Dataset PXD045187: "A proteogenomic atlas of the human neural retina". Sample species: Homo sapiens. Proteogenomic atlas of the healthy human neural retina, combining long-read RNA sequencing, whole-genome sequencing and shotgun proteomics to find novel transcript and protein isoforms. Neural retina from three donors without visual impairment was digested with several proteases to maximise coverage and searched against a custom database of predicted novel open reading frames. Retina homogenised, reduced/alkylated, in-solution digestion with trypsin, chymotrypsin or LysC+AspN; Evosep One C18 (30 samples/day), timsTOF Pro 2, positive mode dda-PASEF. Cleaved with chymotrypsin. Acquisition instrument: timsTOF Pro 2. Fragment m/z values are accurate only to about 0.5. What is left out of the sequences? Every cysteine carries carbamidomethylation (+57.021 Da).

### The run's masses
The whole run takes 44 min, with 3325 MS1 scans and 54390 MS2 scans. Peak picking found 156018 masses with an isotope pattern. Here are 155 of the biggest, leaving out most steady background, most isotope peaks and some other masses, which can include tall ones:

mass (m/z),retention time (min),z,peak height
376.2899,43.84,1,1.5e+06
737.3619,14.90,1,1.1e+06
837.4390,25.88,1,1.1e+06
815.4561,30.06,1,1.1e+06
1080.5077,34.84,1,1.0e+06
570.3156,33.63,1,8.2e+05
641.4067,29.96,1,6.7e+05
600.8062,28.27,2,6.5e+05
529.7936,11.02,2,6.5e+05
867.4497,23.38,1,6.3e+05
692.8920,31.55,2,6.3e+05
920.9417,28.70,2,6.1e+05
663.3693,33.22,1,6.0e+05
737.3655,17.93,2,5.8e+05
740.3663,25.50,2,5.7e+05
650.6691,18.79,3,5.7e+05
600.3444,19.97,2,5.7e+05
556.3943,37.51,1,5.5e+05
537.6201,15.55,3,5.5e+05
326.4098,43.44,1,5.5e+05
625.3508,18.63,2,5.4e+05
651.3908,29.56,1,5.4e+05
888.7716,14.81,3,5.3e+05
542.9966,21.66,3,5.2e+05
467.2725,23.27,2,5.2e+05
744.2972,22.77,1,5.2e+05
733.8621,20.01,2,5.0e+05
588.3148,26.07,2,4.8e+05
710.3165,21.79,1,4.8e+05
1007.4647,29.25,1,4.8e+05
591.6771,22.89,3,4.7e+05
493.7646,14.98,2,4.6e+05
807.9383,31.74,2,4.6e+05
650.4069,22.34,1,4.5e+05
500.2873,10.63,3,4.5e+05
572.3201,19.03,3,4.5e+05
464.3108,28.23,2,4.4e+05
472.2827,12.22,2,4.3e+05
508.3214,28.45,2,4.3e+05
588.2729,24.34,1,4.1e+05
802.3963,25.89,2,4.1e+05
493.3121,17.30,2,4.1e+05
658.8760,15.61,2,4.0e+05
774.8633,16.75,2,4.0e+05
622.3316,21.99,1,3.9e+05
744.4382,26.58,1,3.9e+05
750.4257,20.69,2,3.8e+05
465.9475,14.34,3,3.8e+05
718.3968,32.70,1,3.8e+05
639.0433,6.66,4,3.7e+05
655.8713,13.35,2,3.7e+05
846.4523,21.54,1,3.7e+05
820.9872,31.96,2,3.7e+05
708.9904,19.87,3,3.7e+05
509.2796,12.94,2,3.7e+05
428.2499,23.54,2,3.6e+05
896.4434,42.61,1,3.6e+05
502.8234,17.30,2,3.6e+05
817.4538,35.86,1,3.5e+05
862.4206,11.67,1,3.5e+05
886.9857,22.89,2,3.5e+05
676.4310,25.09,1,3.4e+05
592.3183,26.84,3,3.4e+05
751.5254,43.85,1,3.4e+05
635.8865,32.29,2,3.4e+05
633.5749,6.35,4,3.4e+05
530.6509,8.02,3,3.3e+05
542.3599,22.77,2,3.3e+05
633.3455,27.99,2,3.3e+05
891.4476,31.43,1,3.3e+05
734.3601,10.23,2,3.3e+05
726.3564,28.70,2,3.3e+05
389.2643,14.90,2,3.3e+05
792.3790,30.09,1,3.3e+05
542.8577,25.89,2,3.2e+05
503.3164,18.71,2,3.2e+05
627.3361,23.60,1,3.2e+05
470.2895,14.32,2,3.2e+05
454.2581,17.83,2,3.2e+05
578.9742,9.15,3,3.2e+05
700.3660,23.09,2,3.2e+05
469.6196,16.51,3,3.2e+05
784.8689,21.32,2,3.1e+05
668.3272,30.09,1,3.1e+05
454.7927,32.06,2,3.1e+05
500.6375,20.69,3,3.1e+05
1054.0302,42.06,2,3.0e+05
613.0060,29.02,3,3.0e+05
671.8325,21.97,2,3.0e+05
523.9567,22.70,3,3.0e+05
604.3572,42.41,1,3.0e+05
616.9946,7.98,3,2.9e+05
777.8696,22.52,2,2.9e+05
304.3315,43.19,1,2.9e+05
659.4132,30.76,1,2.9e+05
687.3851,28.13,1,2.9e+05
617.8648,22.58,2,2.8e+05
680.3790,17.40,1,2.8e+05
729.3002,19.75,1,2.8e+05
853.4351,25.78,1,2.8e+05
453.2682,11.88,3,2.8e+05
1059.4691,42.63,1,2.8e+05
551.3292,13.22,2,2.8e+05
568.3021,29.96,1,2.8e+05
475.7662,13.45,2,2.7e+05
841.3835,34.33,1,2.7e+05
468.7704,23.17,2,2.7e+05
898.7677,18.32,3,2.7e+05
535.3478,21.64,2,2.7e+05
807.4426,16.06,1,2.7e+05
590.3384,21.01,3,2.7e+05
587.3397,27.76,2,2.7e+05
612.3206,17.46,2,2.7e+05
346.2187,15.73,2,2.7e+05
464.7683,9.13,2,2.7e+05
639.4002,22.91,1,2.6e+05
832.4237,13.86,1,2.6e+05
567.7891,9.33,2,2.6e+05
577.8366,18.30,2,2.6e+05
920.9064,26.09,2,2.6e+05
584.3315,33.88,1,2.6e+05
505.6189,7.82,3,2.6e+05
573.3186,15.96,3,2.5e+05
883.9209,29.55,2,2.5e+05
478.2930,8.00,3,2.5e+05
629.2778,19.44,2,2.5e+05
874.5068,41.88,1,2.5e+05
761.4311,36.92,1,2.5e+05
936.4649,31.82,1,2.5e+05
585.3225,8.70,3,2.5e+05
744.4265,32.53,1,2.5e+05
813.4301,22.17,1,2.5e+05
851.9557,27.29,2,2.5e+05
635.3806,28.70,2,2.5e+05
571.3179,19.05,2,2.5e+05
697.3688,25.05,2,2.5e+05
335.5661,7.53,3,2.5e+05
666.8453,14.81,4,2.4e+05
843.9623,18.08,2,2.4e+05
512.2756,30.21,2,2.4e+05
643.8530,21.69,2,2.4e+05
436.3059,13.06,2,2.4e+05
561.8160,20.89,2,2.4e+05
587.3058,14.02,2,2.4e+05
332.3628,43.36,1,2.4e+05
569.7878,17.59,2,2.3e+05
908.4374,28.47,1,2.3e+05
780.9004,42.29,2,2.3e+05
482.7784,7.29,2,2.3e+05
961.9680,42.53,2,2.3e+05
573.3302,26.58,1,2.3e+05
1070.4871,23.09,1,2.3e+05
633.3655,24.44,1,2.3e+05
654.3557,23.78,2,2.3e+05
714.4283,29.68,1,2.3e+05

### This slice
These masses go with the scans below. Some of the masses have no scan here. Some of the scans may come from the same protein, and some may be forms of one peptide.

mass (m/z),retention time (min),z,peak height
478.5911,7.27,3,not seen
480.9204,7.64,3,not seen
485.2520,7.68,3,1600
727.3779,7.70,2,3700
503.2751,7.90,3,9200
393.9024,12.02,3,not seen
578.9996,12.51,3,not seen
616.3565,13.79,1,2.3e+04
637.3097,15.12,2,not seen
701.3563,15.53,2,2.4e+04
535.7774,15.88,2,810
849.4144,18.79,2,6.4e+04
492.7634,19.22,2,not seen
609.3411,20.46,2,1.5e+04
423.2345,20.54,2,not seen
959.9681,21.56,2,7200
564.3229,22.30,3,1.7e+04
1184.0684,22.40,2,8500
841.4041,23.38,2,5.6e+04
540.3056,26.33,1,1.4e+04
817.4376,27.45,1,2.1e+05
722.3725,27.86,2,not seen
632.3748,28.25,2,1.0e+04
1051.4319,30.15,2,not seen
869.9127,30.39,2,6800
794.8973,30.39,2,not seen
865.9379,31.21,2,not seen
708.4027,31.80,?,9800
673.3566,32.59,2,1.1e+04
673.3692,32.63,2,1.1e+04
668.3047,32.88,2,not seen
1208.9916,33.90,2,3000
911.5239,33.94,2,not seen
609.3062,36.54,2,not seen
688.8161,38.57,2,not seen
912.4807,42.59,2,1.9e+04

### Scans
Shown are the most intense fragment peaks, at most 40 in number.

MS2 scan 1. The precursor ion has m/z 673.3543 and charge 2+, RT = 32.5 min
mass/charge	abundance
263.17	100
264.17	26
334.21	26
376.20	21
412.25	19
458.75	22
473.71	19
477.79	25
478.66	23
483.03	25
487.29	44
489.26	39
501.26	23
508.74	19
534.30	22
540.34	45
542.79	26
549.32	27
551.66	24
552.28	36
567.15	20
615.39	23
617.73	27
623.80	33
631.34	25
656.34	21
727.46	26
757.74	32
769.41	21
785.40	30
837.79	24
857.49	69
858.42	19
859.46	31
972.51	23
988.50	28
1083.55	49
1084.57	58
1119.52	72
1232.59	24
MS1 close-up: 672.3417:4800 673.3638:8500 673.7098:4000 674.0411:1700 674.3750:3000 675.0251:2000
Possible identities:
1) ILMEKIEPEPF: 0.99
Peaks accounted for:
263.17: y2
477.79: b8++
487.29: b4
489.26: y4
615.39: b5
857.49: b7
858.42: b7 13C
859.46: y7
988.50: y8
1083.55: b9
1119.52: y9
1232.59: y10

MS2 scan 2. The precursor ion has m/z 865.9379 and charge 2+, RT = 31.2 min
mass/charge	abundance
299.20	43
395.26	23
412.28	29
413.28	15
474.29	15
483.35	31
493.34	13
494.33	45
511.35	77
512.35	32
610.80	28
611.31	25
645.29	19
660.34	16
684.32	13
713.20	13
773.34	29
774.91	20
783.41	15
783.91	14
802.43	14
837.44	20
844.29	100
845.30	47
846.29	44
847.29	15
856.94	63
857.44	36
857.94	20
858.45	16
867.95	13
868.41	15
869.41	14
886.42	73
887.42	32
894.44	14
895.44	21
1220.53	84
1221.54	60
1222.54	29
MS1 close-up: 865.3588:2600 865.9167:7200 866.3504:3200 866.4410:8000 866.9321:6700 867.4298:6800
Possible identities:
1) QGLIVPDNPPYDKGAF: 0.90
Peaks accounted for:
299.20: b3
395.26: b4-NH3
412.28: b4
483.35: a5
493.34: b5-H2O
494.33: b5-NH3
511.35: b5
512.35: b5 13C
610.80: y11++
660.34: y12++
773.34: y14++
783.41: b15++
837.44: b8
856.94: precursor-H2O++
894.44: y8
1220.53: y11
1221.54: y11 13C

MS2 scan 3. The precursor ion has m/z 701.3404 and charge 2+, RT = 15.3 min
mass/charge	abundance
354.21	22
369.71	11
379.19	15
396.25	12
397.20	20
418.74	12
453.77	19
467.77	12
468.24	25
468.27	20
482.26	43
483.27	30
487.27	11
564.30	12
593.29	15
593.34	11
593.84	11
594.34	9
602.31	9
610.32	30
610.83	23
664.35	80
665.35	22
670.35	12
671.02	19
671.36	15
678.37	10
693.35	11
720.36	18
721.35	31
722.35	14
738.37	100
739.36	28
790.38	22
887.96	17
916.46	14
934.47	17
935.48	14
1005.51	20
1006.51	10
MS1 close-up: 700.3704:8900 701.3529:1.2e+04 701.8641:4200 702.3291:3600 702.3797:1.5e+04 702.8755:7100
Possible identities:
1) QQPQQQPVAQSY: 0.99
Peaks accounted for:
354.21: b3
379.19: y3-H2O
397.20: y3
468.24: y4
482.26: b4
593.29: b5-NH3
610.32: b5
664.35: y6
665.35: y6 13C
720.36: b6-H2O
721.35: b6-NH3
722.35: b6-NH3 13C
738.37: b6
739.36: b6 13C
916.46: b8-H2O
934.47: b8
1005.51: b9
1006.51: b9 13C

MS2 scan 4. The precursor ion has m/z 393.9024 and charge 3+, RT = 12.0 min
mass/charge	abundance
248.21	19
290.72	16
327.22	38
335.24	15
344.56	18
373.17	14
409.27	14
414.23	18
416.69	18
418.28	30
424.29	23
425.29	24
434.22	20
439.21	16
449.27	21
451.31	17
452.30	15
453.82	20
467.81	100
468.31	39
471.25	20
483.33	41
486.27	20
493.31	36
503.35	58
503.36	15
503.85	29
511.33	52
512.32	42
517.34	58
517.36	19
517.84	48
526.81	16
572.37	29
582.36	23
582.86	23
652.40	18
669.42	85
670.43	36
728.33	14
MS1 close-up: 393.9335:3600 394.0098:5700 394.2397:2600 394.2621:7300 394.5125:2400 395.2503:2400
Possible identities:
1) LRPGSPARVVQ: 0.99
Peaks accounted for:
327.22: y3-H2O
335.24: y6++
418.28: b8++
424.29: b4
467.81: b9++
483.33: y4-H2O
511.33: b5
517.34: b10++
572.37: y5
669.42: y6
670.43: y6 13C

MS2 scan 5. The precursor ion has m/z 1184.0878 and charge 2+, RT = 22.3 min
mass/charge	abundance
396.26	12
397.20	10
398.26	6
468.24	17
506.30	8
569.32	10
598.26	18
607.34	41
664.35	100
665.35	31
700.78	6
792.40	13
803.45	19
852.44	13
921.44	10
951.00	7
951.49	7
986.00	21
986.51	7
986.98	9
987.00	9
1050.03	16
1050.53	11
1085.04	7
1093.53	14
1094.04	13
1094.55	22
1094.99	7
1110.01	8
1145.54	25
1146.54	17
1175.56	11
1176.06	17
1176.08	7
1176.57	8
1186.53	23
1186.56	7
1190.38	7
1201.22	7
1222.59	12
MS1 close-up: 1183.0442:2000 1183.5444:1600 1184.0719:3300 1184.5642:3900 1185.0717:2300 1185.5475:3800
Against scan 3, this peptide measures about 965.49 Da heavier. Shared peaks include that scan's y3, y4 and y6.
Possible identities:
1) HIPTSAPVYQQPQQQPVAQSY: 0.99
Peaks accounted for:
397.20: y3
468.24: y4
607.34: b6
664.35: y6
665.35: y6 13C
792.40: y7
803.45: b8
852.44: b15++
986.00: b18++
1093.53: b20++
1094.55: b10
1145.54: y10
1146.54: y10 13C
1222.59: b11

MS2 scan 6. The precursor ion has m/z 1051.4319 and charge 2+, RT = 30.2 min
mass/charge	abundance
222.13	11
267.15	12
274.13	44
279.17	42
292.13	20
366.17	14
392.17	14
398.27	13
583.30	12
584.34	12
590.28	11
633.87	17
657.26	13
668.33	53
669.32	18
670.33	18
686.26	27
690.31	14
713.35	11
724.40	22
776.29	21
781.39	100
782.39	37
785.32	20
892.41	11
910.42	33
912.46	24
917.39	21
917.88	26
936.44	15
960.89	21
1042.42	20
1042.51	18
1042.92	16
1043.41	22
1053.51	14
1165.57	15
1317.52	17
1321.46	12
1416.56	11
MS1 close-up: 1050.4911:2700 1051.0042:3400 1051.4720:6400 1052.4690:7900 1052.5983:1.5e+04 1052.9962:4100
Possible identities:
1) MYDEFVEDYEPTKADSY: 0.99
Peaks accounted for:
267.15: a2
366.17: y3-H2O
392.17: b3-H2O
583.30: y5
668.33: b5-H2O
669.32: b5-H2O 13C
686.26: b5
781.39: y7
782.39: y7 13C
785.32: b6
892.41: y8-H2O
910.42: y8
917.39: b15++
960.89: b16++
1042.42: precursor-H2O++
1043.41: precursor-NH3++
1317.52: y11
1321.46: b10
1416.56: y12

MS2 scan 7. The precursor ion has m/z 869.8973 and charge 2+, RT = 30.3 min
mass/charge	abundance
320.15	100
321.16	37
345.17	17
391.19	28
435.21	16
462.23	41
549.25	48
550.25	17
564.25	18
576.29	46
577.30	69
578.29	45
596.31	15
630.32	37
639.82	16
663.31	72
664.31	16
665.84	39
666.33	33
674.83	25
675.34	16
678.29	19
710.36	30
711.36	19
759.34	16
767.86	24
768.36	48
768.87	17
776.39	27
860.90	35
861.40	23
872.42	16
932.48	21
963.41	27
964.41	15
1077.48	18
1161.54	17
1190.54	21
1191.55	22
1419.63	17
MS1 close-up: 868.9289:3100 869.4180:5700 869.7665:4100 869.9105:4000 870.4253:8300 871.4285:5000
Possible identities:
1) AAYEEVIREESAADW: 0.99
Peaks accounted for:
320.15: y2
391.19: y3
435.21: b4
462.23: y4
549.25: y5
550.25: y5 13C
564.25: b5
663.31: b6
664.31: b6 13C
674.83: b12++
678.29: y6
710.36: b13++
767.86: b14++
776.39: b7
860.90: precursor-H2O++
932.48: b8
963.41: y8
964.41: y8 13C
1190.54: b10
1419.63: b13

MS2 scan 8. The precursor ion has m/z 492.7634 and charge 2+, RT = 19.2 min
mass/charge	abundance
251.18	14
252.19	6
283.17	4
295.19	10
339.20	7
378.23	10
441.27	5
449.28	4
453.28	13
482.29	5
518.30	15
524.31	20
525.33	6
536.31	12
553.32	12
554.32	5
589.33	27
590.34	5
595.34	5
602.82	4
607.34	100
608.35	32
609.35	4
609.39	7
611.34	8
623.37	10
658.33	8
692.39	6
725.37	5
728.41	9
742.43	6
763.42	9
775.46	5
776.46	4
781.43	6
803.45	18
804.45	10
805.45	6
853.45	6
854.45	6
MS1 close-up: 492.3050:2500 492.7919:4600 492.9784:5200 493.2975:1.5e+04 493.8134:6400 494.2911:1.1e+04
Possible identities:
1) HIPTSAPVY: 0.90
Peaks accounted for:
251.18: b2
378.23: y3
518.30: b5-H2O or y5-H2O
536.31: y5 or b5
589.33: b6-H2O
590.34: b6-H2O 13C
607.34: b6
608.35: b6 13C
775.46: a8
803.45: b8
804.45: b8 13C

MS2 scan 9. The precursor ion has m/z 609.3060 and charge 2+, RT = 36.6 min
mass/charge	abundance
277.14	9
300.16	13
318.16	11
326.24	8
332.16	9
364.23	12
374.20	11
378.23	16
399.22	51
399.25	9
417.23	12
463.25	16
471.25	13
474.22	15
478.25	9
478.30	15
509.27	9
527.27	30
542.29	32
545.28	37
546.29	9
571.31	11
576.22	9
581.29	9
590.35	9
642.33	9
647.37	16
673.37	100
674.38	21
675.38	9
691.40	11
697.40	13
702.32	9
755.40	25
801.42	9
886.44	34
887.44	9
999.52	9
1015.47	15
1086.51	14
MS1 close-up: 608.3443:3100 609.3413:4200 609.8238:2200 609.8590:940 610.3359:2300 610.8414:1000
Possible identities:
1) SETVQPIMEAL: 0.99
Peaks accounted for:
300.16: b3-H2O
318.16: b3
332.16: y3
399.22: b4-H2O
417.23: b4
463.25: y4
527.27: b5-H2O
545.28: b5
546.29: b5 13C
576.22: y5
642.33: b6
673.37: y6
674.38: y6 13C
755.40: b7
801.42: y7
886.44: b8
887.44: b8 13C
1015.47: b9
1086.51: b10

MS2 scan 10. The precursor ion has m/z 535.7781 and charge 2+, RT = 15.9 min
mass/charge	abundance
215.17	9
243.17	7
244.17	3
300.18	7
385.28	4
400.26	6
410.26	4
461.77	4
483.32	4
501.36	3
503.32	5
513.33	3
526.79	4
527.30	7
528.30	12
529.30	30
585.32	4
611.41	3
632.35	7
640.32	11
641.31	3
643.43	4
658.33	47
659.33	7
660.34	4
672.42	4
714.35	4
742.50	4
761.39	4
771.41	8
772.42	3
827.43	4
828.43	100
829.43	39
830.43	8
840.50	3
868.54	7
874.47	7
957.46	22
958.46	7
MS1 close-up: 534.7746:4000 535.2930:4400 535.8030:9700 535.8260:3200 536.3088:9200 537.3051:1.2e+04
Possible identities:
1) LEGLEERPQ: 0.99
Peaks accounted for:
215.17: a2
243.17: b2
244.17: y2
300.18: b3
385.28: a4
400.26: y3
526.79: precursor-H2O++
529.30: y4
640.32: y5-H2O
643.43: a6
658.33: y5
659.33: y5 13C
771.41: y6
772.42: y6 13C
827.43: b7
828.43: y7
829.43: y7 13C
957.46: y8
958.46: y8 13C

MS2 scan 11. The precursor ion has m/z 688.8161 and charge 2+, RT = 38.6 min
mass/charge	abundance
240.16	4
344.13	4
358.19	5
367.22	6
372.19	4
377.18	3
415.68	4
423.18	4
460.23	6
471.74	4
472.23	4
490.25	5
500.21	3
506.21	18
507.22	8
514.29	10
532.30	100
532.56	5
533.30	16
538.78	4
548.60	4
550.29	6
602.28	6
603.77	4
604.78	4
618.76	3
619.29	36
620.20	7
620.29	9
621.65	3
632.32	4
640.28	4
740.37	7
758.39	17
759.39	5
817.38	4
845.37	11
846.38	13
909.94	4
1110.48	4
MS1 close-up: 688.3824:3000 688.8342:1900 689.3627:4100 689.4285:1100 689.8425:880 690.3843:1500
Possible identities:
1) NFDELPEPPATF: 0.90
Peaks accounted for:
377.18: b3
506.21: b4
507.22: b4 13C
514.29: y5-H2O
532.30: y5
602.28: b5-NH3
619.29: b5
620.20: b5 13C
740.37: y7-H2O
758.39: y7
759.39: y7 13C
817.38: a7
845.37: b7
1110.48: b10

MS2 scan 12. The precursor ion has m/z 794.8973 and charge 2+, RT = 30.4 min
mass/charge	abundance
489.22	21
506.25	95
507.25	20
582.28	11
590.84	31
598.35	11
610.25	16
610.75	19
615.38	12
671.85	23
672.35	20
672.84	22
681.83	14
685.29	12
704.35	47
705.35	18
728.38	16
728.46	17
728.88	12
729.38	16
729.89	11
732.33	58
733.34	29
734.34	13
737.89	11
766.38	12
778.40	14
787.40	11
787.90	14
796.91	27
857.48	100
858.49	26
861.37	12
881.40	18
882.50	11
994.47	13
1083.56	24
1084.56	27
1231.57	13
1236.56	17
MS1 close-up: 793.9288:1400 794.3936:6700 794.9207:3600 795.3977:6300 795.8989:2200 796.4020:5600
Compared with scan 1, this peptide measures about 243.09 Da heavier. The peaks in common include that scan's b5, b7 and b9. Shifted by that mass: that scan's y2 to 506.25 (y4 here), y4 to 732.33 (y6 here), y8 to 1231.57 (y10 here).
Possible identities:
1) ILMEKIEPEPFEN: 0.99
Peaks accounted for:
489.22: y4-NH3
506.25: y4
507.25: y4 13C
590.84: b10++
598.35: b5-NH3
615.38: b5
681.83: y11++
728.46: b6
732.33: y6
733.34: y6 13C
857.48: b7
858.49: b7 13C
861.37: y7
1083.56: b9
1084.56: y9-H2O
1231.57: y10

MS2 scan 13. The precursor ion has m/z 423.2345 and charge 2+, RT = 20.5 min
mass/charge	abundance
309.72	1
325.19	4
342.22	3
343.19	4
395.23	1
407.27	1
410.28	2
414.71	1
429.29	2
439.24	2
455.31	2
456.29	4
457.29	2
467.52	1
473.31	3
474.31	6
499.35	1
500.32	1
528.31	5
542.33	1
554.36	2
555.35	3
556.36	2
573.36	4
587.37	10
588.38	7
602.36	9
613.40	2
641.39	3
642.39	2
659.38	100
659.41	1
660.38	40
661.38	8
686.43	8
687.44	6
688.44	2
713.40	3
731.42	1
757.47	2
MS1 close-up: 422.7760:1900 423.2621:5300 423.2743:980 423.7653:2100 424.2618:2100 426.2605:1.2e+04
Possible identities:
1) SVGQRIW: 0.95
Peaks accounted for:
456.29: y3-H2O
474.31: y3
528.31: b5
602.36: y4
613.40: a6
641.39: b6
659.38: y5

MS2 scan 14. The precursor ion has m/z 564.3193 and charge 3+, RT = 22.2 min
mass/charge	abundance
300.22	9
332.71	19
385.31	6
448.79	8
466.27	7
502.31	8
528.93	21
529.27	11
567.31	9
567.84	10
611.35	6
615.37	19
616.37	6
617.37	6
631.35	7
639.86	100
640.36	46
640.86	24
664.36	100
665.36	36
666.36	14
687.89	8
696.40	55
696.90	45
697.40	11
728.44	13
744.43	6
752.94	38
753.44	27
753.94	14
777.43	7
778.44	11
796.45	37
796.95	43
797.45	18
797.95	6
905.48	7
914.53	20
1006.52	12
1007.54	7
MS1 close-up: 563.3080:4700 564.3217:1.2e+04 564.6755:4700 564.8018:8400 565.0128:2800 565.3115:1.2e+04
Possible identities:
1) VSLIGSKTQIPTQRY: 0.99
Peaks accounted for:
300.22: b3
332.71: y5++
448.79: b9-H2O++
466.27: y3
502.31: y13+++
529.27: a6
567.31: y4
567.84: y9++
611.35: y10++
639.86: y11++
664.36: y5
665.36: y5 13C
696.40: y12++
752.94: y13++
777.43: y6
796.45: y14++
905.48: y7
914.53: b9
1006.52: y8
1007.54: y8 13C

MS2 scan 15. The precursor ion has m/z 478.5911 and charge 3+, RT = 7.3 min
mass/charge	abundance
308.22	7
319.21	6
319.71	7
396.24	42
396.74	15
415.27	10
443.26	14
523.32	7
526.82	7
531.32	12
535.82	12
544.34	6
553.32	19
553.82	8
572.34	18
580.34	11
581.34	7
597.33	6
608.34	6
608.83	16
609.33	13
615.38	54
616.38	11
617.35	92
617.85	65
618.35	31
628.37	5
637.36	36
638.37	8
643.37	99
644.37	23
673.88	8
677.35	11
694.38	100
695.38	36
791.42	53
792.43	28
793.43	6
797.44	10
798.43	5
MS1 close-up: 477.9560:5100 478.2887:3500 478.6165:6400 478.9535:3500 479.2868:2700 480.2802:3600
Possible identities:
1) SIQRSAPGGGGKRY: 0.99
Peaks accounted for:
319.21: y6++
396.24: y8++
523.32: y4
553.32: y11++
572.34: b5
580.34: y5
608.34: y12-H2O++
617.35: y12++
637.36: y6
638.37: y6 13C
643.37: b6
644.37: b6 13C
673.88: y13++
677.35: y7-NH3
694.38: y7
695.38: y7 13C
791.42: y8
792.43: y8 13C
797.44: b8
798.43: b8 13C

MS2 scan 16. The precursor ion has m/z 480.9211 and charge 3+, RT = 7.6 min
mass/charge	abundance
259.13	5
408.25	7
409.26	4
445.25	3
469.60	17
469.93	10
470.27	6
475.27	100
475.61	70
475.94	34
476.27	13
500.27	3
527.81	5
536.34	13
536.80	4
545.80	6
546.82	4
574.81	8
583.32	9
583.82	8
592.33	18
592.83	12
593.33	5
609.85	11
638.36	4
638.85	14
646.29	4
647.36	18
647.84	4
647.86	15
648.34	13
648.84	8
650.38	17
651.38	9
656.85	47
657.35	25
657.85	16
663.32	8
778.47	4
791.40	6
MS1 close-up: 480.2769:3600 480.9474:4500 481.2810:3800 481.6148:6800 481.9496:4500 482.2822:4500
Possible identities:
1) KEEFEKNKGKGF: 0.99
Peaks accounted for:
408.25: y4
475.27: precursor-H2O+++
527.81: y9++
536.34: y5
536.80: b9-H2O++
545.80: b9++
583.32: y10-H2O++
592.33: y10++
609.85: b10++
638.36: b11++
646.29: b5-NH3
647.86: y11-H2O++
650.38: y6
651.38: y6 13C
656.85: y11++
663.32: b5
778.47: y7
791.40: b6

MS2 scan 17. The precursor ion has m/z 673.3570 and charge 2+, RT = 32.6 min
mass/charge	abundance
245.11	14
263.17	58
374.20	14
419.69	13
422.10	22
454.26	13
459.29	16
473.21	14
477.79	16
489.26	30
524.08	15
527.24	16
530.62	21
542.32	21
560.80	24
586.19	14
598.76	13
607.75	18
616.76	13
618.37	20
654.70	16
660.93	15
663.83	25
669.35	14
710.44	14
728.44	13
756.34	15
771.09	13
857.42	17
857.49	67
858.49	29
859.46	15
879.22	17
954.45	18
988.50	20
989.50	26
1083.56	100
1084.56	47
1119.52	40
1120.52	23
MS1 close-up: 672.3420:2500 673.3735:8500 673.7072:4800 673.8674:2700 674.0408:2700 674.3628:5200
Same precursor as scan 1 and at about the same time. Shared peaks include scan 1's b7, b8++, b9, y2, y4, y7, y8 and y9.
Possible identities:
1) ILMEKIEPEPF: 0.99
Peaks accounted for:
245.11: y2-H2O
263.17: y2
374.20: y3-H2O
459.29: a4
477.79: b8++
489.26: y4
542.32: b9++
616.76: y10++
618.37: y5
710.44: b6-H2O
728.44: b6
857.49: b7
858.49: b7 13C
859.46: y7
954.45: b8
988.50: y8
1083.56: b9
1084.56: b9 13C
1119.52: y9
1120.52: y9 13C

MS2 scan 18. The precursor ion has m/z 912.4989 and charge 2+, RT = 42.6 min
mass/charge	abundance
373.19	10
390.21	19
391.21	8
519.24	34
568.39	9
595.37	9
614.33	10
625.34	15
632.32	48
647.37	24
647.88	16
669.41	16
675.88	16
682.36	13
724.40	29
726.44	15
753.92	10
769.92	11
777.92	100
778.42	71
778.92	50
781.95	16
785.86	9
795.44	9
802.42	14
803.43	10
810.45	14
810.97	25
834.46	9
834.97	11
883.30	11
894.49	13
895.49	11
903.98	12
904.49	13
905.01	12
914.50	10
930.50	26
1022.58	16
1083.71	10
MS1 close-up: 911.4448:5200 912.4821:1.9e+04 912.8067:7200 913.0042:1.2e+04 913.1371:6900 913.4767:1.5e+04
Possible identities:
1) VGLPVEEAVKGILEQGW: 0.99
Peaks accounted for:
373.19: y3-NH3
390.21: y3
519.24: y4
595.37: b6
614.33: y5-H2O
632.32: y5
724.40: b7
777.92: y14++
795.44: b8
802.42: y7
803.43: y7 13C
834.46: y15++
894.49: b9
930.50: y8
1022.58: b10

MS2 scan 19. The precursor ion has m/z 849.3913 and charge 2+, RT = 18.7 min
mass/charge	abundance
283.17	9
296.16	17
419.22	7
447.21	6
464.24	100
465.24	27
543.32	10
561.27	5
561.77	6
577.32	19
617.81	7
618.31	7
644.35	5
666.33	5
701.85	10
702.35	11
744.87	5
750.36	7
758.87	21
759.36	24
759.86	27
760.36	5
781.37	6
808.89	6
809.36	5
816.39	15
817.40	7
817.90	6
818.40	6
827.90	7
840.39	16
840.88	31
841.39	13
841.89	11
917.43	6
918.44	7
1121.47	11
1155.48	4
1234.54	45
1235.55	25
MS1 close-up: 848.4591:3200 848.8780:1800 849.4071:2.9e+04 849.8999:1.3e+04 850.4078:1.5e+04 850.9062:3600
Possible identities:
1) GTVERTGDTGM(ox)LPANY: 0.99
Peaks accounted for:
296.16: y2
447.21: y4-NH3
464.24: y4
465.24: y4 13C
543.32: b5
561.27: b11++
577.32: y5
617.81: b12++
644.35: b6
666.33: b13++
701.85: b14++
758.87: b15++
781.37: y7
816.39: b8
817.40: b8 13C
840.88: precursor-H2O++
917.43: b9
1121.47: b11
1155.48: y11
1234.54: b12
1235.55: b12 13C

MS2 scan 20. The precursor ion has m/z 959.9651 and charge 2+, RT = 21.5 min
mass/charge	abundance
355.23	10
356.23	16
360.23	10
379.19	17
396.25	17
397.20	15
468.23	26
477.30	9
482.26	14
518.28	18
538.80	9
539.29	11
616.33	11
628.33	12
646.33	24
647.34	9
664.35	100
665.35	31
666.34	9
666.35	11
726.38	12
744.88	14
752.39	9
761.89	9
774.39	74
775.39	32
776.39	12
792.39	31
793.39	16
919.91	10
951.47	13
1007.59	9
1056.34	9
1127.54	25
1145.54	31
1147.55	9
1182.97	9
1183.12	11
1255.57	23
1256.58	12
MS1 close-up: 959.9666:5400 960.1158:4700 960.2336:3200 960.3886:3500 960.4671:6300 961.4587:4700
Relative to scan 5, the neutral mass is about 448.25 Da lighter. Recurring here: that scan's y3, y4, y6, y7 and y10. Moved by the same mass: that scan's b8 to 355.23 (b4 here), b10 to 646.33 (b6 here), b11 to 774.39 (b7 here).
Possible identities:
1) SAPVYQQPQQQPVAQSY: 0.99
Peaks accounted for:
355.23: b4
379.19: y3-H2O
397.20: y3
468.23: y4
518.28: b5
628.33: b6-H2O
646.33: b6
664.35: y6
665.35: y6 13C
774.39: b7
775.39: b7 13C
792.39: y7
793.39: y7 13C
1127.54: b10
1145.54: y10
1255.57: b11

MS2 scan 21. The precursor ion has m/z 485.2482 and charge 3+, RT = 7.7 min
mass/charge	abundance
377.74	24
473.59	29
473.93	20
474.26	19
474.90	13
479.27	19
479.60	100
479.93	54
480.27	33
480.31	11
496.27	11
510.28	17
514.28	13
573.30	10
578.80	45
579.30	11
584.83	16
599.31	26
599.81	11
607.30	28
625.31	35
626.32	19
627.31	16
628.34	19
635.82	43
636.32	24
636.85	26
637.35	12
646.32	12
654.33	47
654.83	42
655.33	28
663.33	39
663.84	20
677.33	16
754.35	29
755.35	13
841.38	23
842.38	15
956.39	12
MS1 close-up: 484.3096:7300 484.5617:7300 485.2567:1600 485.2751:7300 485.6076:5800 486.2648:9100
Possible identities:
1) KQLKDSEERASY: 0.99
Peaks accounted for:
377.74: y6++
479.93: b8++
496.27: y4
599.31: y10++
607.30: y5-H2O
625.31: y5
663.33: y11++
754.35: y6
755.35: y6 13C
841.38: y7
842.38: y7 13C
956.39: y8

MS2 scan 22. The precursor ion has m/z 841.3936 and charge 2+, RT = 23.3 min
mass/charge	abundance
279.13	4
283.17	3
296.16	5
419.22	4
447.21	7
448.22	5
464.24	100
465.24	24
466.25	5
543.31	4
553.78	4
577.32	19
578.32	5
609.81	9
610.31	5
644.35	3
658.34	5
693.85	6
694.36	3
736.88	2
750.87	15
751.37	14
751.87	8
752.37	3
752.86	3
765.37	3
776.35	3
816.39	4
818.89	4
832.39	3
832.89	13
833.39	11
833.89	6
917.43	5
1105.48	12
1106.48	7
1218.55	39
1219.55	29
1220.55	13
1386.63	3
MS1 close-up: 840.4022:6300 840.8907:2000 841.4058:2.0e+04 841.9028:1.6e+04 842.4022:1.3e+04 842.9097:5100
Compared with scan 19, the neutral mass is about 16.00 Da lighter. The peaks in common include scan 19's b5, b6, b8, b9, y2, y4 and y5. Shifted by that mass, divided by the ion's charge: that scan's b11 to 1105.48, b12 to 1218.55, b12++ to 609.81, b13++ to 658.34, b14++ to 693.85.
Possible identities:
1) GTVERTGDTGMLPANY: 0.99
Peaks accounted for:
279.13: y2-NH3
296.16: y2
447.21: y4-NH3
464.24: y4
465.24: y4 13C
543.31: b5
577.32: y5
578.32: y5 13C
609.81: b12++
644.35: b6
658.34: b13++
693.85: b14++
750.87: b15++
765.37: y7
816.39: b8
832.39: precursor-H2O++
917.43: b9
1105.48: b11
1106.48: b11 13C
1218.55: b12
1219.55: b12 13C
1386.63: b14

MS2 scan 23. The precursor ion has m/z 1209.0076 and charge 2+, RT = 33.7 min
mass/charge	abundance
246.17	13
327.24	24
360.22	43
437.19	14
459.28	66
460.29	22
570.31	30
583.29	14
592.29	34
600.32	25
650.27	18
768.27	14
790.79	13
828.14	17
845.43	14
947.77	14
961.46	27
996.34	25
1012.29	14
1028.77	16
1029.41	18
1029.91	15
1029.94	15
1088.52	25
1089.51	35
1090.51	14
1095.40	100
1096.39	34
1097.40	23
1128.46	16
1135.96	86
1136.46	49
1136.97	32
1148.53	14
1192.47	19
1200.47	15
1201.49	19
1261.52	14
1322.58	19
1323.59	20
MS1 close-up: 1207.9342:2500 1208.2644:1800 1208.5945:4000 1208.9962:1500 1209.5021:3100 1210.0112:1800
Possible identities:
1) DYSAADEDEVSFQDGDTIVNVQ: 0.90
Peaks accounted for:
246.17: y2
360.22: y3
437.19: b4
459.28: y4
460.29: y4 13C
845.43: y8
996.34: b9
1088.52: y10
1095.40: b10
1096.39: b10 13C
1322.58: y12

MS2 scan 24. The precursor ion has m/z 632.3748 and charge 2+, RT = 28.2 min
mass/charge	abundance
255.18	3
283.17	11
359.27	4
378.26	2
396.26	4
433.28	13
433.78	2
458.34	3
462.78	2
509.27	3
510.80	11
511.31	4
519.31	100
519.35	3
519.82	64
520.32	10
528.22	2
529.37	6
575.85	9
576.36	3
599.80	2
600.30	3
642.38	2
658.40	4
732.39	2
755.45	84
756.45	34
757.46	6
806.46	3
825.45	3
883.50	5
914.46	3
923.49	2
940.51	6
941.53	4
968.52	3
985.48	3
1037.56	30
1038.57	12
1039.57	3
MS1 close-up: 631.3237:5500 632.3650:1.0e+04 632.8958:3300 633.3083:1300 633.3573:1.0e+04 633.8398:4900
Possible identities:
1) LLPGQPEAVARL: 0.99
Peaks accounted for:
359.27: y3
433.28: y8-H2O++
458.34: y4
509.27: b5
511.31: y5-H2O
519.31: y10++
529.37: y5
575.85: y11++
658.40: y6
755.45: y7
756.45: y7 13C
806.46: b8
883.50: y8
923.49: y9-NH3
940.51: y9
941.53: y9 13C
1037.56: y10
1038.57: y10 13C

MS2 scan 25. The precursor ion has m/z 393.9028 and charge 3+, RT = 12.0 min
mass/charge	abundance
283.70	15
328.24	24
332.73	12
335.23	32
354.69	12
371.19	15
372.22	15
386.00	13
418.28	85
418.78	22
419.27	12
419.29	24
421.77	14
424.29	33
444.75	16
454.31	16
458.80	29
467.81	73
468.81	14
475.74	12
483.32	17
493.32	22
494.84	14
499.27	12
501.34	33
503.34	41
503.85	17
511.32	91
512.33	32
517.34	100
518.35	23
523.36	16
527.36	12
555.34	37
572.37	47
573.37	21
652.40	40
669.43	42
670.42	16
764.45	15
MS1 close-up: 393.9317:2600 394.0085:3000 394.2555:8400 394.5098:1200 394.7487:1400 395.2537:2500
Same precursor as scan 4 and at about the same time. The peaks in common include scan 4's b4, b5, b8++, b9++, b10++, y5, y6 and y6++.
Possible identities:
1) LRPGSPARVVQ: 0.99
Peaks accounted for:
328.24: y3-NH3
335.23: y6++
418.28: b8++
424.29: b4
458.80: b9-H2O++
467.81: b9++
483.32: y4-H2O
493.32: b5-H2O
501.34: y4
511.32: b5
512.33: b5 13C
517.34: b10++
572.37: y5
573.37: y5 13C
669.43: y6
670.42: y6 13C

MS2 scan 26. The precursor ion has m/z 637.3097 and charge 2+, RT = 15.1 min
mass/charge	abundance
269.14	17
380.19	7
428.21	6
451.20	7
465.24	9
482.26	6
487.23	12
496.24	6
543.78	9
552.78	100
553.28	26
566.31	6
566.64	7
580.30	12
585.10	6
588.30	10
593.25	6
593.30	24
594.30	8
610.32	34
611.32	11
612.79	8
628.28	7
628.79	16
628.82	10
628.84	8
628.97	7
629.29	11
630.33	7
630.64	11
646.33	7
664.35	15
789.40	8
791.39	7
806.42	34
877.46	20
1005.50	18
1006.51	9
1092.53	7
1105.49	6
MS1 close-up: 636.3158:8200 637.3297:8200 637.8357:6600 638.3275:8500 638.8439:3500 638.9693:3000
Compared with scan 3, this peptide measures about 128.06 Da lighter. Shared peaks include that scan's y6. Shifted by that mass: that scan's b5 to 482.26 (b4 here), b6 to 610.32 (b5 here), b8 to 806.42 (b7 here), b9 to 877.46 (b8 here), y3 to 269.14 (y2 here).
Possible identities:
1) QPQQQPVAQSY: 0.99
Peaks accounted for:
269.14: y2
380.19: y3-NH3
451.20: y4-NH3
465.24: b4-NH3
482.26: b4
593.30: b5-NH3
594.30: b5-NH3 13C
610.32: b5
611.32: b5 13C
628.28: precursor-H2O++
629.29: precursor-NH3++
646.33: y6-H2O
664.35: y6
789.40: b7-NH3
806.42: b7
877.46: b8
1005.50: b9
1006.51: b9 13C
1092.53: b10

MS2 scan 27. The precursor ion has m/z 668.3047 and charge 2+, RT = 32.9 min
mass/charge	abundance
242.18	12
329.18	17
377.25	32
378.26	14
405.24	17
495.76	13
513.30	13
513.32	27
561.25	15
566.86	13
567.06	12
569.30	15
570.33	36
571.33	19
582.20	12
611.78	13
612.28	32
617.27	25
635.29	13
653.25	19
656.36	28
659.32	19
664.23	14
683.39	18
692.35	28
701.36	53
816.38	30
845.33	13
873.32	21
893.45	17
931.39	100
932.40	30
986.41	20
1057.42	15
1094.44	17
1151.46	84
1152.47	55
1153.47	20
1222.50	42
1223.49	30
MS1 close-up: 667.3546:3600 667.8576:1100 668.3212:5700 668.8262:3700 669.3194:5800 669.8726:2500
Possible identities:
1) IAGYDDMGPHIF: 0.99
Peaks accounted for:
242.18: b3
377.25: a4
405.24: b4
513.32: y4
570.33: y5
611.78: y11++
617.27: b6-H2O
635.29: b6
659.32: precursor-H2O++
683.39: y6-H2O
701.36: y6
816.38: y7
931.39: y8
932.40: y8 13C
1057.42: b10
1094.44: y9
1151.46: y10
1152.47: y10 13C
1222.50: y11
1223.49: y11 13C

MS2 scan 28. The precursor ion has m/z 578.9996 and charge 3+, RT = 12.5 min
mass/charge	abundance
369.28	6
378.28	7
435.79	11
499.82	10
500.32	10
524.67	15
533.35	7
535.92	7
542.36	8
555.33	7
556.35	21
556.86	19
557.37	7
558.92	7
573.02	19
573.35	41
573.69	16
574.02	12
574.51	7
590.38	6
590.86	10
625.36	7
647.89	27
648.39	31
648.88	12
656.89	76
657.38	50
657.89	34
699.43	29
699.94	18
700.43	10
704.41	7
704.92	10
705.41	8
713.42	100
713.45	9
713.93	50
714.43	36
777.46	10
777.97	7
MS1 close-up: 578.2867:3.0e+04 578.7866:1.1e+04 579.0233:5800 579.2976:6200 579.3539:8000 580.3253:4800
Possible identities:
1) RIKKTQDQISNIKY: 0.99
Peaks accounted for:
378.28: b6++
435.79: b7++
499.82: b8++
556.35: b9++
573.35: precursor-H2O+++
590.86: b10-H2O++
647.89: b11-H2O++
656.89: b11++
704.41: b12-H2O++
713.42: b12++
777.46: b13++

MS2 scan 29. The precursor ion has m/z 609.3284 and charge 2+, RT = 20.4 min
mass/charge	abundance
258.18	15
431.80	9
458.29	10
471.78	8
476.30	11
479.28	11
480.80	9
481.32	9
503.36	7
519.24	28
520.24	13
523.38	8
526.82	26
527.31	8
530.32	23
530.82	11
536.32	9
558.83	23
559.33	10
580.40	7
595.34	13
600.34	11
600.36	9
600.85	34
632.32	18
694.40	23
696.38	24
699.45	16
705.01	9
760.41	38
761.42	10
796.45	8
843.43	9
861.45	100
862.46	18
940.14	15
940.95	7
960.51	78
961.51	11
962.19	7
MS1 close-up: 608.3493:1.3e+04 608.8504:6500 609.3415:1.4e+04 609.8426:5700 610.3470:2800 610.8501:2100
Possible identities:
1) TGVVTKLHDTF: 0.99
Peaks accounted for:
258.18: b3
458.29: b5
471.78: y8-H2O++
476.30: b9++
480.80: y8++
519.24: y4
520.24: y4 13C
526.82: b10++
530.32: y9++
558.83: y10++
600.34: precursor-H2O++
632.32: y5
699.45: b7
760.41: y6
761.42: y6 13C
843.43: y7-H2O
861.45: y7
862.46: y7 13C
960.51: y8
961.51: y8 13C

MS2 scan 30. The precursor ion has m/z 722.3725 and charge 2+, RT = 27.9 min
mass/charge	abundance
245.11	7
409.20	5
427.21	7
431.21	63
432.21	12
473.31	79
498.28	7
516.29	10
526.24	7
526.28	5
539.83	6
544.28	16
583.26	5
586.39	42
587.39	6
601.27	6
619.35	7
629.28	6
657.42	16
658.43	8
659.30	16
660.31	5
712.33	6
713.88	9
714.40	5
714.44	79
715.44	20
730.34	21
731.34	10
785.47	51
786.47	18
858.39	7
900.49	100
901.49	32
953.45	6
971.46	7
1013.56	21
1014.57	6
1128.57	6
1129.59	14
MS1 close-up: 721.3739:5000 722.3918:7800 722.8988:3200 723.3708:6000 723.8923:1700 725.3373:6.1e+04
Possible identities:
1) SVEDIDAGAIGQRL: 0.99
Peaks accounted for:
431.21: b4
432.21: b4 13C
473.31: y4
498.28: y10-H2O++
516.29: a5
526.24: b5-H2O
544.28: b5
586.39: y5
587.39: y5 13C
629.28: y12++
657.42: y6
658.43: y6 13C
659.30: b6
660.31: b6 13C
712.33: b7-H2O
714.44: y7
715.44: y7 13C
730.34: b7
731.34: b7 13C
785.47: y8
786.47: y8 13C
858.39: b9
900.49: y9
901.49: y9 13C
953.45: b10-H2O
971.46: b10
1013.56: y10
1014.57: y10 13C

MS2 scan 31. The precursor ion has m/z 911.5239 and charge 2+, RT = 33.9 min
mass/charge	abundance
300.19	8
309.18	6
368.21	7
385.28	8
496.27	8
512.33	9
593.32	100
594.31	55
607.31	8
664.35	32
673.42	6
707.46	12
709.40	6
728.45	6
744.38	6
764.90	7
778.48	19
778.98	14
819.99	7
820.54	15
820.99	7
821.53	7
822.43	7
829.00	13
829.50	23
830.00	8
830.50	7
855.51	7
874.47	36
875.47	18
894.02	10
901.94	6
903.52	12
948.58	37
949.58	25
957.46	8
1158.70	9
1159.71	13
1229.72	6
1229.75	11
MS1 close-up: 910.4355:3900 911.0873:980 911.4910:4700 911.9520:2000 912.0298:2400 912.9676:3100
Possible identities:
1) LKTPPAVLQPIAPQTTF: 0.99
Peaks accounted for:
368.21: y3
496.27: y4
593.32: y5
664.35: y6
707.46: b7
778.48: b15++
820.54: b8
829.00: b16++
874.47: y8
875.47: y8 13C
948.58: b9
949.58: b9 13C
1158.70: b11
1229.75: b12

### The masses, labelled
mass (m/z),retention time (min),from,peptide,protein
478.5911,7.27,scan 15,SIQRSAPGGGGKRY,LASP1
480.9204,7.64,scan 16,KEEFEKNKGKGF,LASP1
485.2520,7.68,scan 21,KQLKDSEERASY,GSS
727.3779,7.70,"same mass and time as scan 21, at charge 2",KQLKDSEERASY,GSS
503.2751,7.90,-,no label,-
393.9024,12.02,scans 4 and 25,LRPGSPARVVQ,GSS
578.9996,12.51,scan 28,RIKKTQDQISNIKY,LASP1
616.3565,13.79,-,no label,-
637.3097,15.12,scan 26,QPQQQPVAQSY,LASP1
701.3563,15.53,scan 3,QQPQQQPVAQSY,LASP1
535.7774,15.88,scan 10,LEGLEERPQ,PSMA1
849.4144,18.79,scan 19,GTVERTGDTGM(ox)LPANY,LASP1
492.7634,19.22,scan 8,HIPTSAPVY,LASP1
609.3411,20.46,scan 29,TGVVTKLHDTF,CCAR1
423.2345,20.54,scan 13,SVGQRIW,COPS8
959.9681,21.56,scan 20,SAPVYQQPQQQPVAQSY,LASP1
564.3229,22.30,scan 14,VSLIGSKTQIPTQRY,PSMA1
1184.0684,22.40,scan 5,HIPTSAPVYQQPQQQPVAQSY,LASP1
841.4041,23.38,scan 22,GTVERTGDTGMLPANY,LASP1
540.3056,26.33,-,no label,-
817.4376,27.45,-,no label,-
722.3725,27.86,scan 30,SVEDIDAGAIGQRL,DBN1
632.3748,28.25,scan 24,LLPGQPEAVARL,GSS
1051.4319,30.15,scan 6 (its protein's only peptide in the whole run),MYDEFVEDYEPTKADSY,RALA (or a close relative) (rests on one peptide)
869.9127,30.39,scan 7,AAYEEVIREESAADW,DBN1
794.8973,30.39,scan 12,ILMEKIEPEPFEN,GSS
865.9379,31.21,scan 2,QGLIVPDNPPYDKGAF,UBE2L3
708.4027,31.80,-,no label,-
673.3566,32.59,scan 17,ILMEKIEPEPF,GSS
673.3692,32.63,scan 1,ILMEKIEPEPF,GSS
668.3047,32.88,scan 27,IAGYDDMGPHIF,PSMA1
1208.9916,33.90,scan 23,DYSAADEDEVSFQDGDTIVNVQ,LASP1
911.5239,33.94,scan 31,LKTPPAVLQPIAPQTTF,CCAR1
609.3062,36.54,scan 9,SETVQPIMEAL,COPS8
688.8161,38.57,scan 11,NFDELPEPPATF,DBN1
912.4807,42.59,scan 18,VGLPVEEAVKGILEQGW,COPS8

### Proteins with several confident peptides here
- Scans 1, 4, 12, 17, 21, 24 and 25: 5 peptides of Glutathione synthetase (GSS, P48637). These scans cover residues 320-331, 384-408 and 411-421 of its 474 residues.
- Scans 3, 5, 8, 15, 16, 19, 20, 22, 23, 26 and 28: 10 peptides of LIM and SH3 domain protein 1 (LASP1, Q14847). These scans cover residues 87-98, 109-122, 163-183, 194-207, 212-233 and 242-257 of its 261 residues.
- Scans 7, 11 and 30: 3 peptides of Drebrin (DBN1, Q16643). These scans cover residues 15-29, 120-133 and 532-543 of its 649 residues.
- Scans 9, 13 and 18: 3 peptides of COP9 signalosome complex subunit 8 (COPS8, Q99627). These scans cover residues 76-82, 99-109 and 137-153 of its 209 residues.
- Scans 10, 14 and 27: 3 peptides of Proteasome subunit alpha type-1 (PSMA1, P25786). These scans cover residues 109-123, 134-145 and 233-241 of its 263 residues.
- Scans 29 and 31: 2 peptides of Cell division cycle and apoptosis regulator protein 1 (CCAR1, Q8IX12). These scans cover residues 151-161 and 220-236 of its 1150 residues.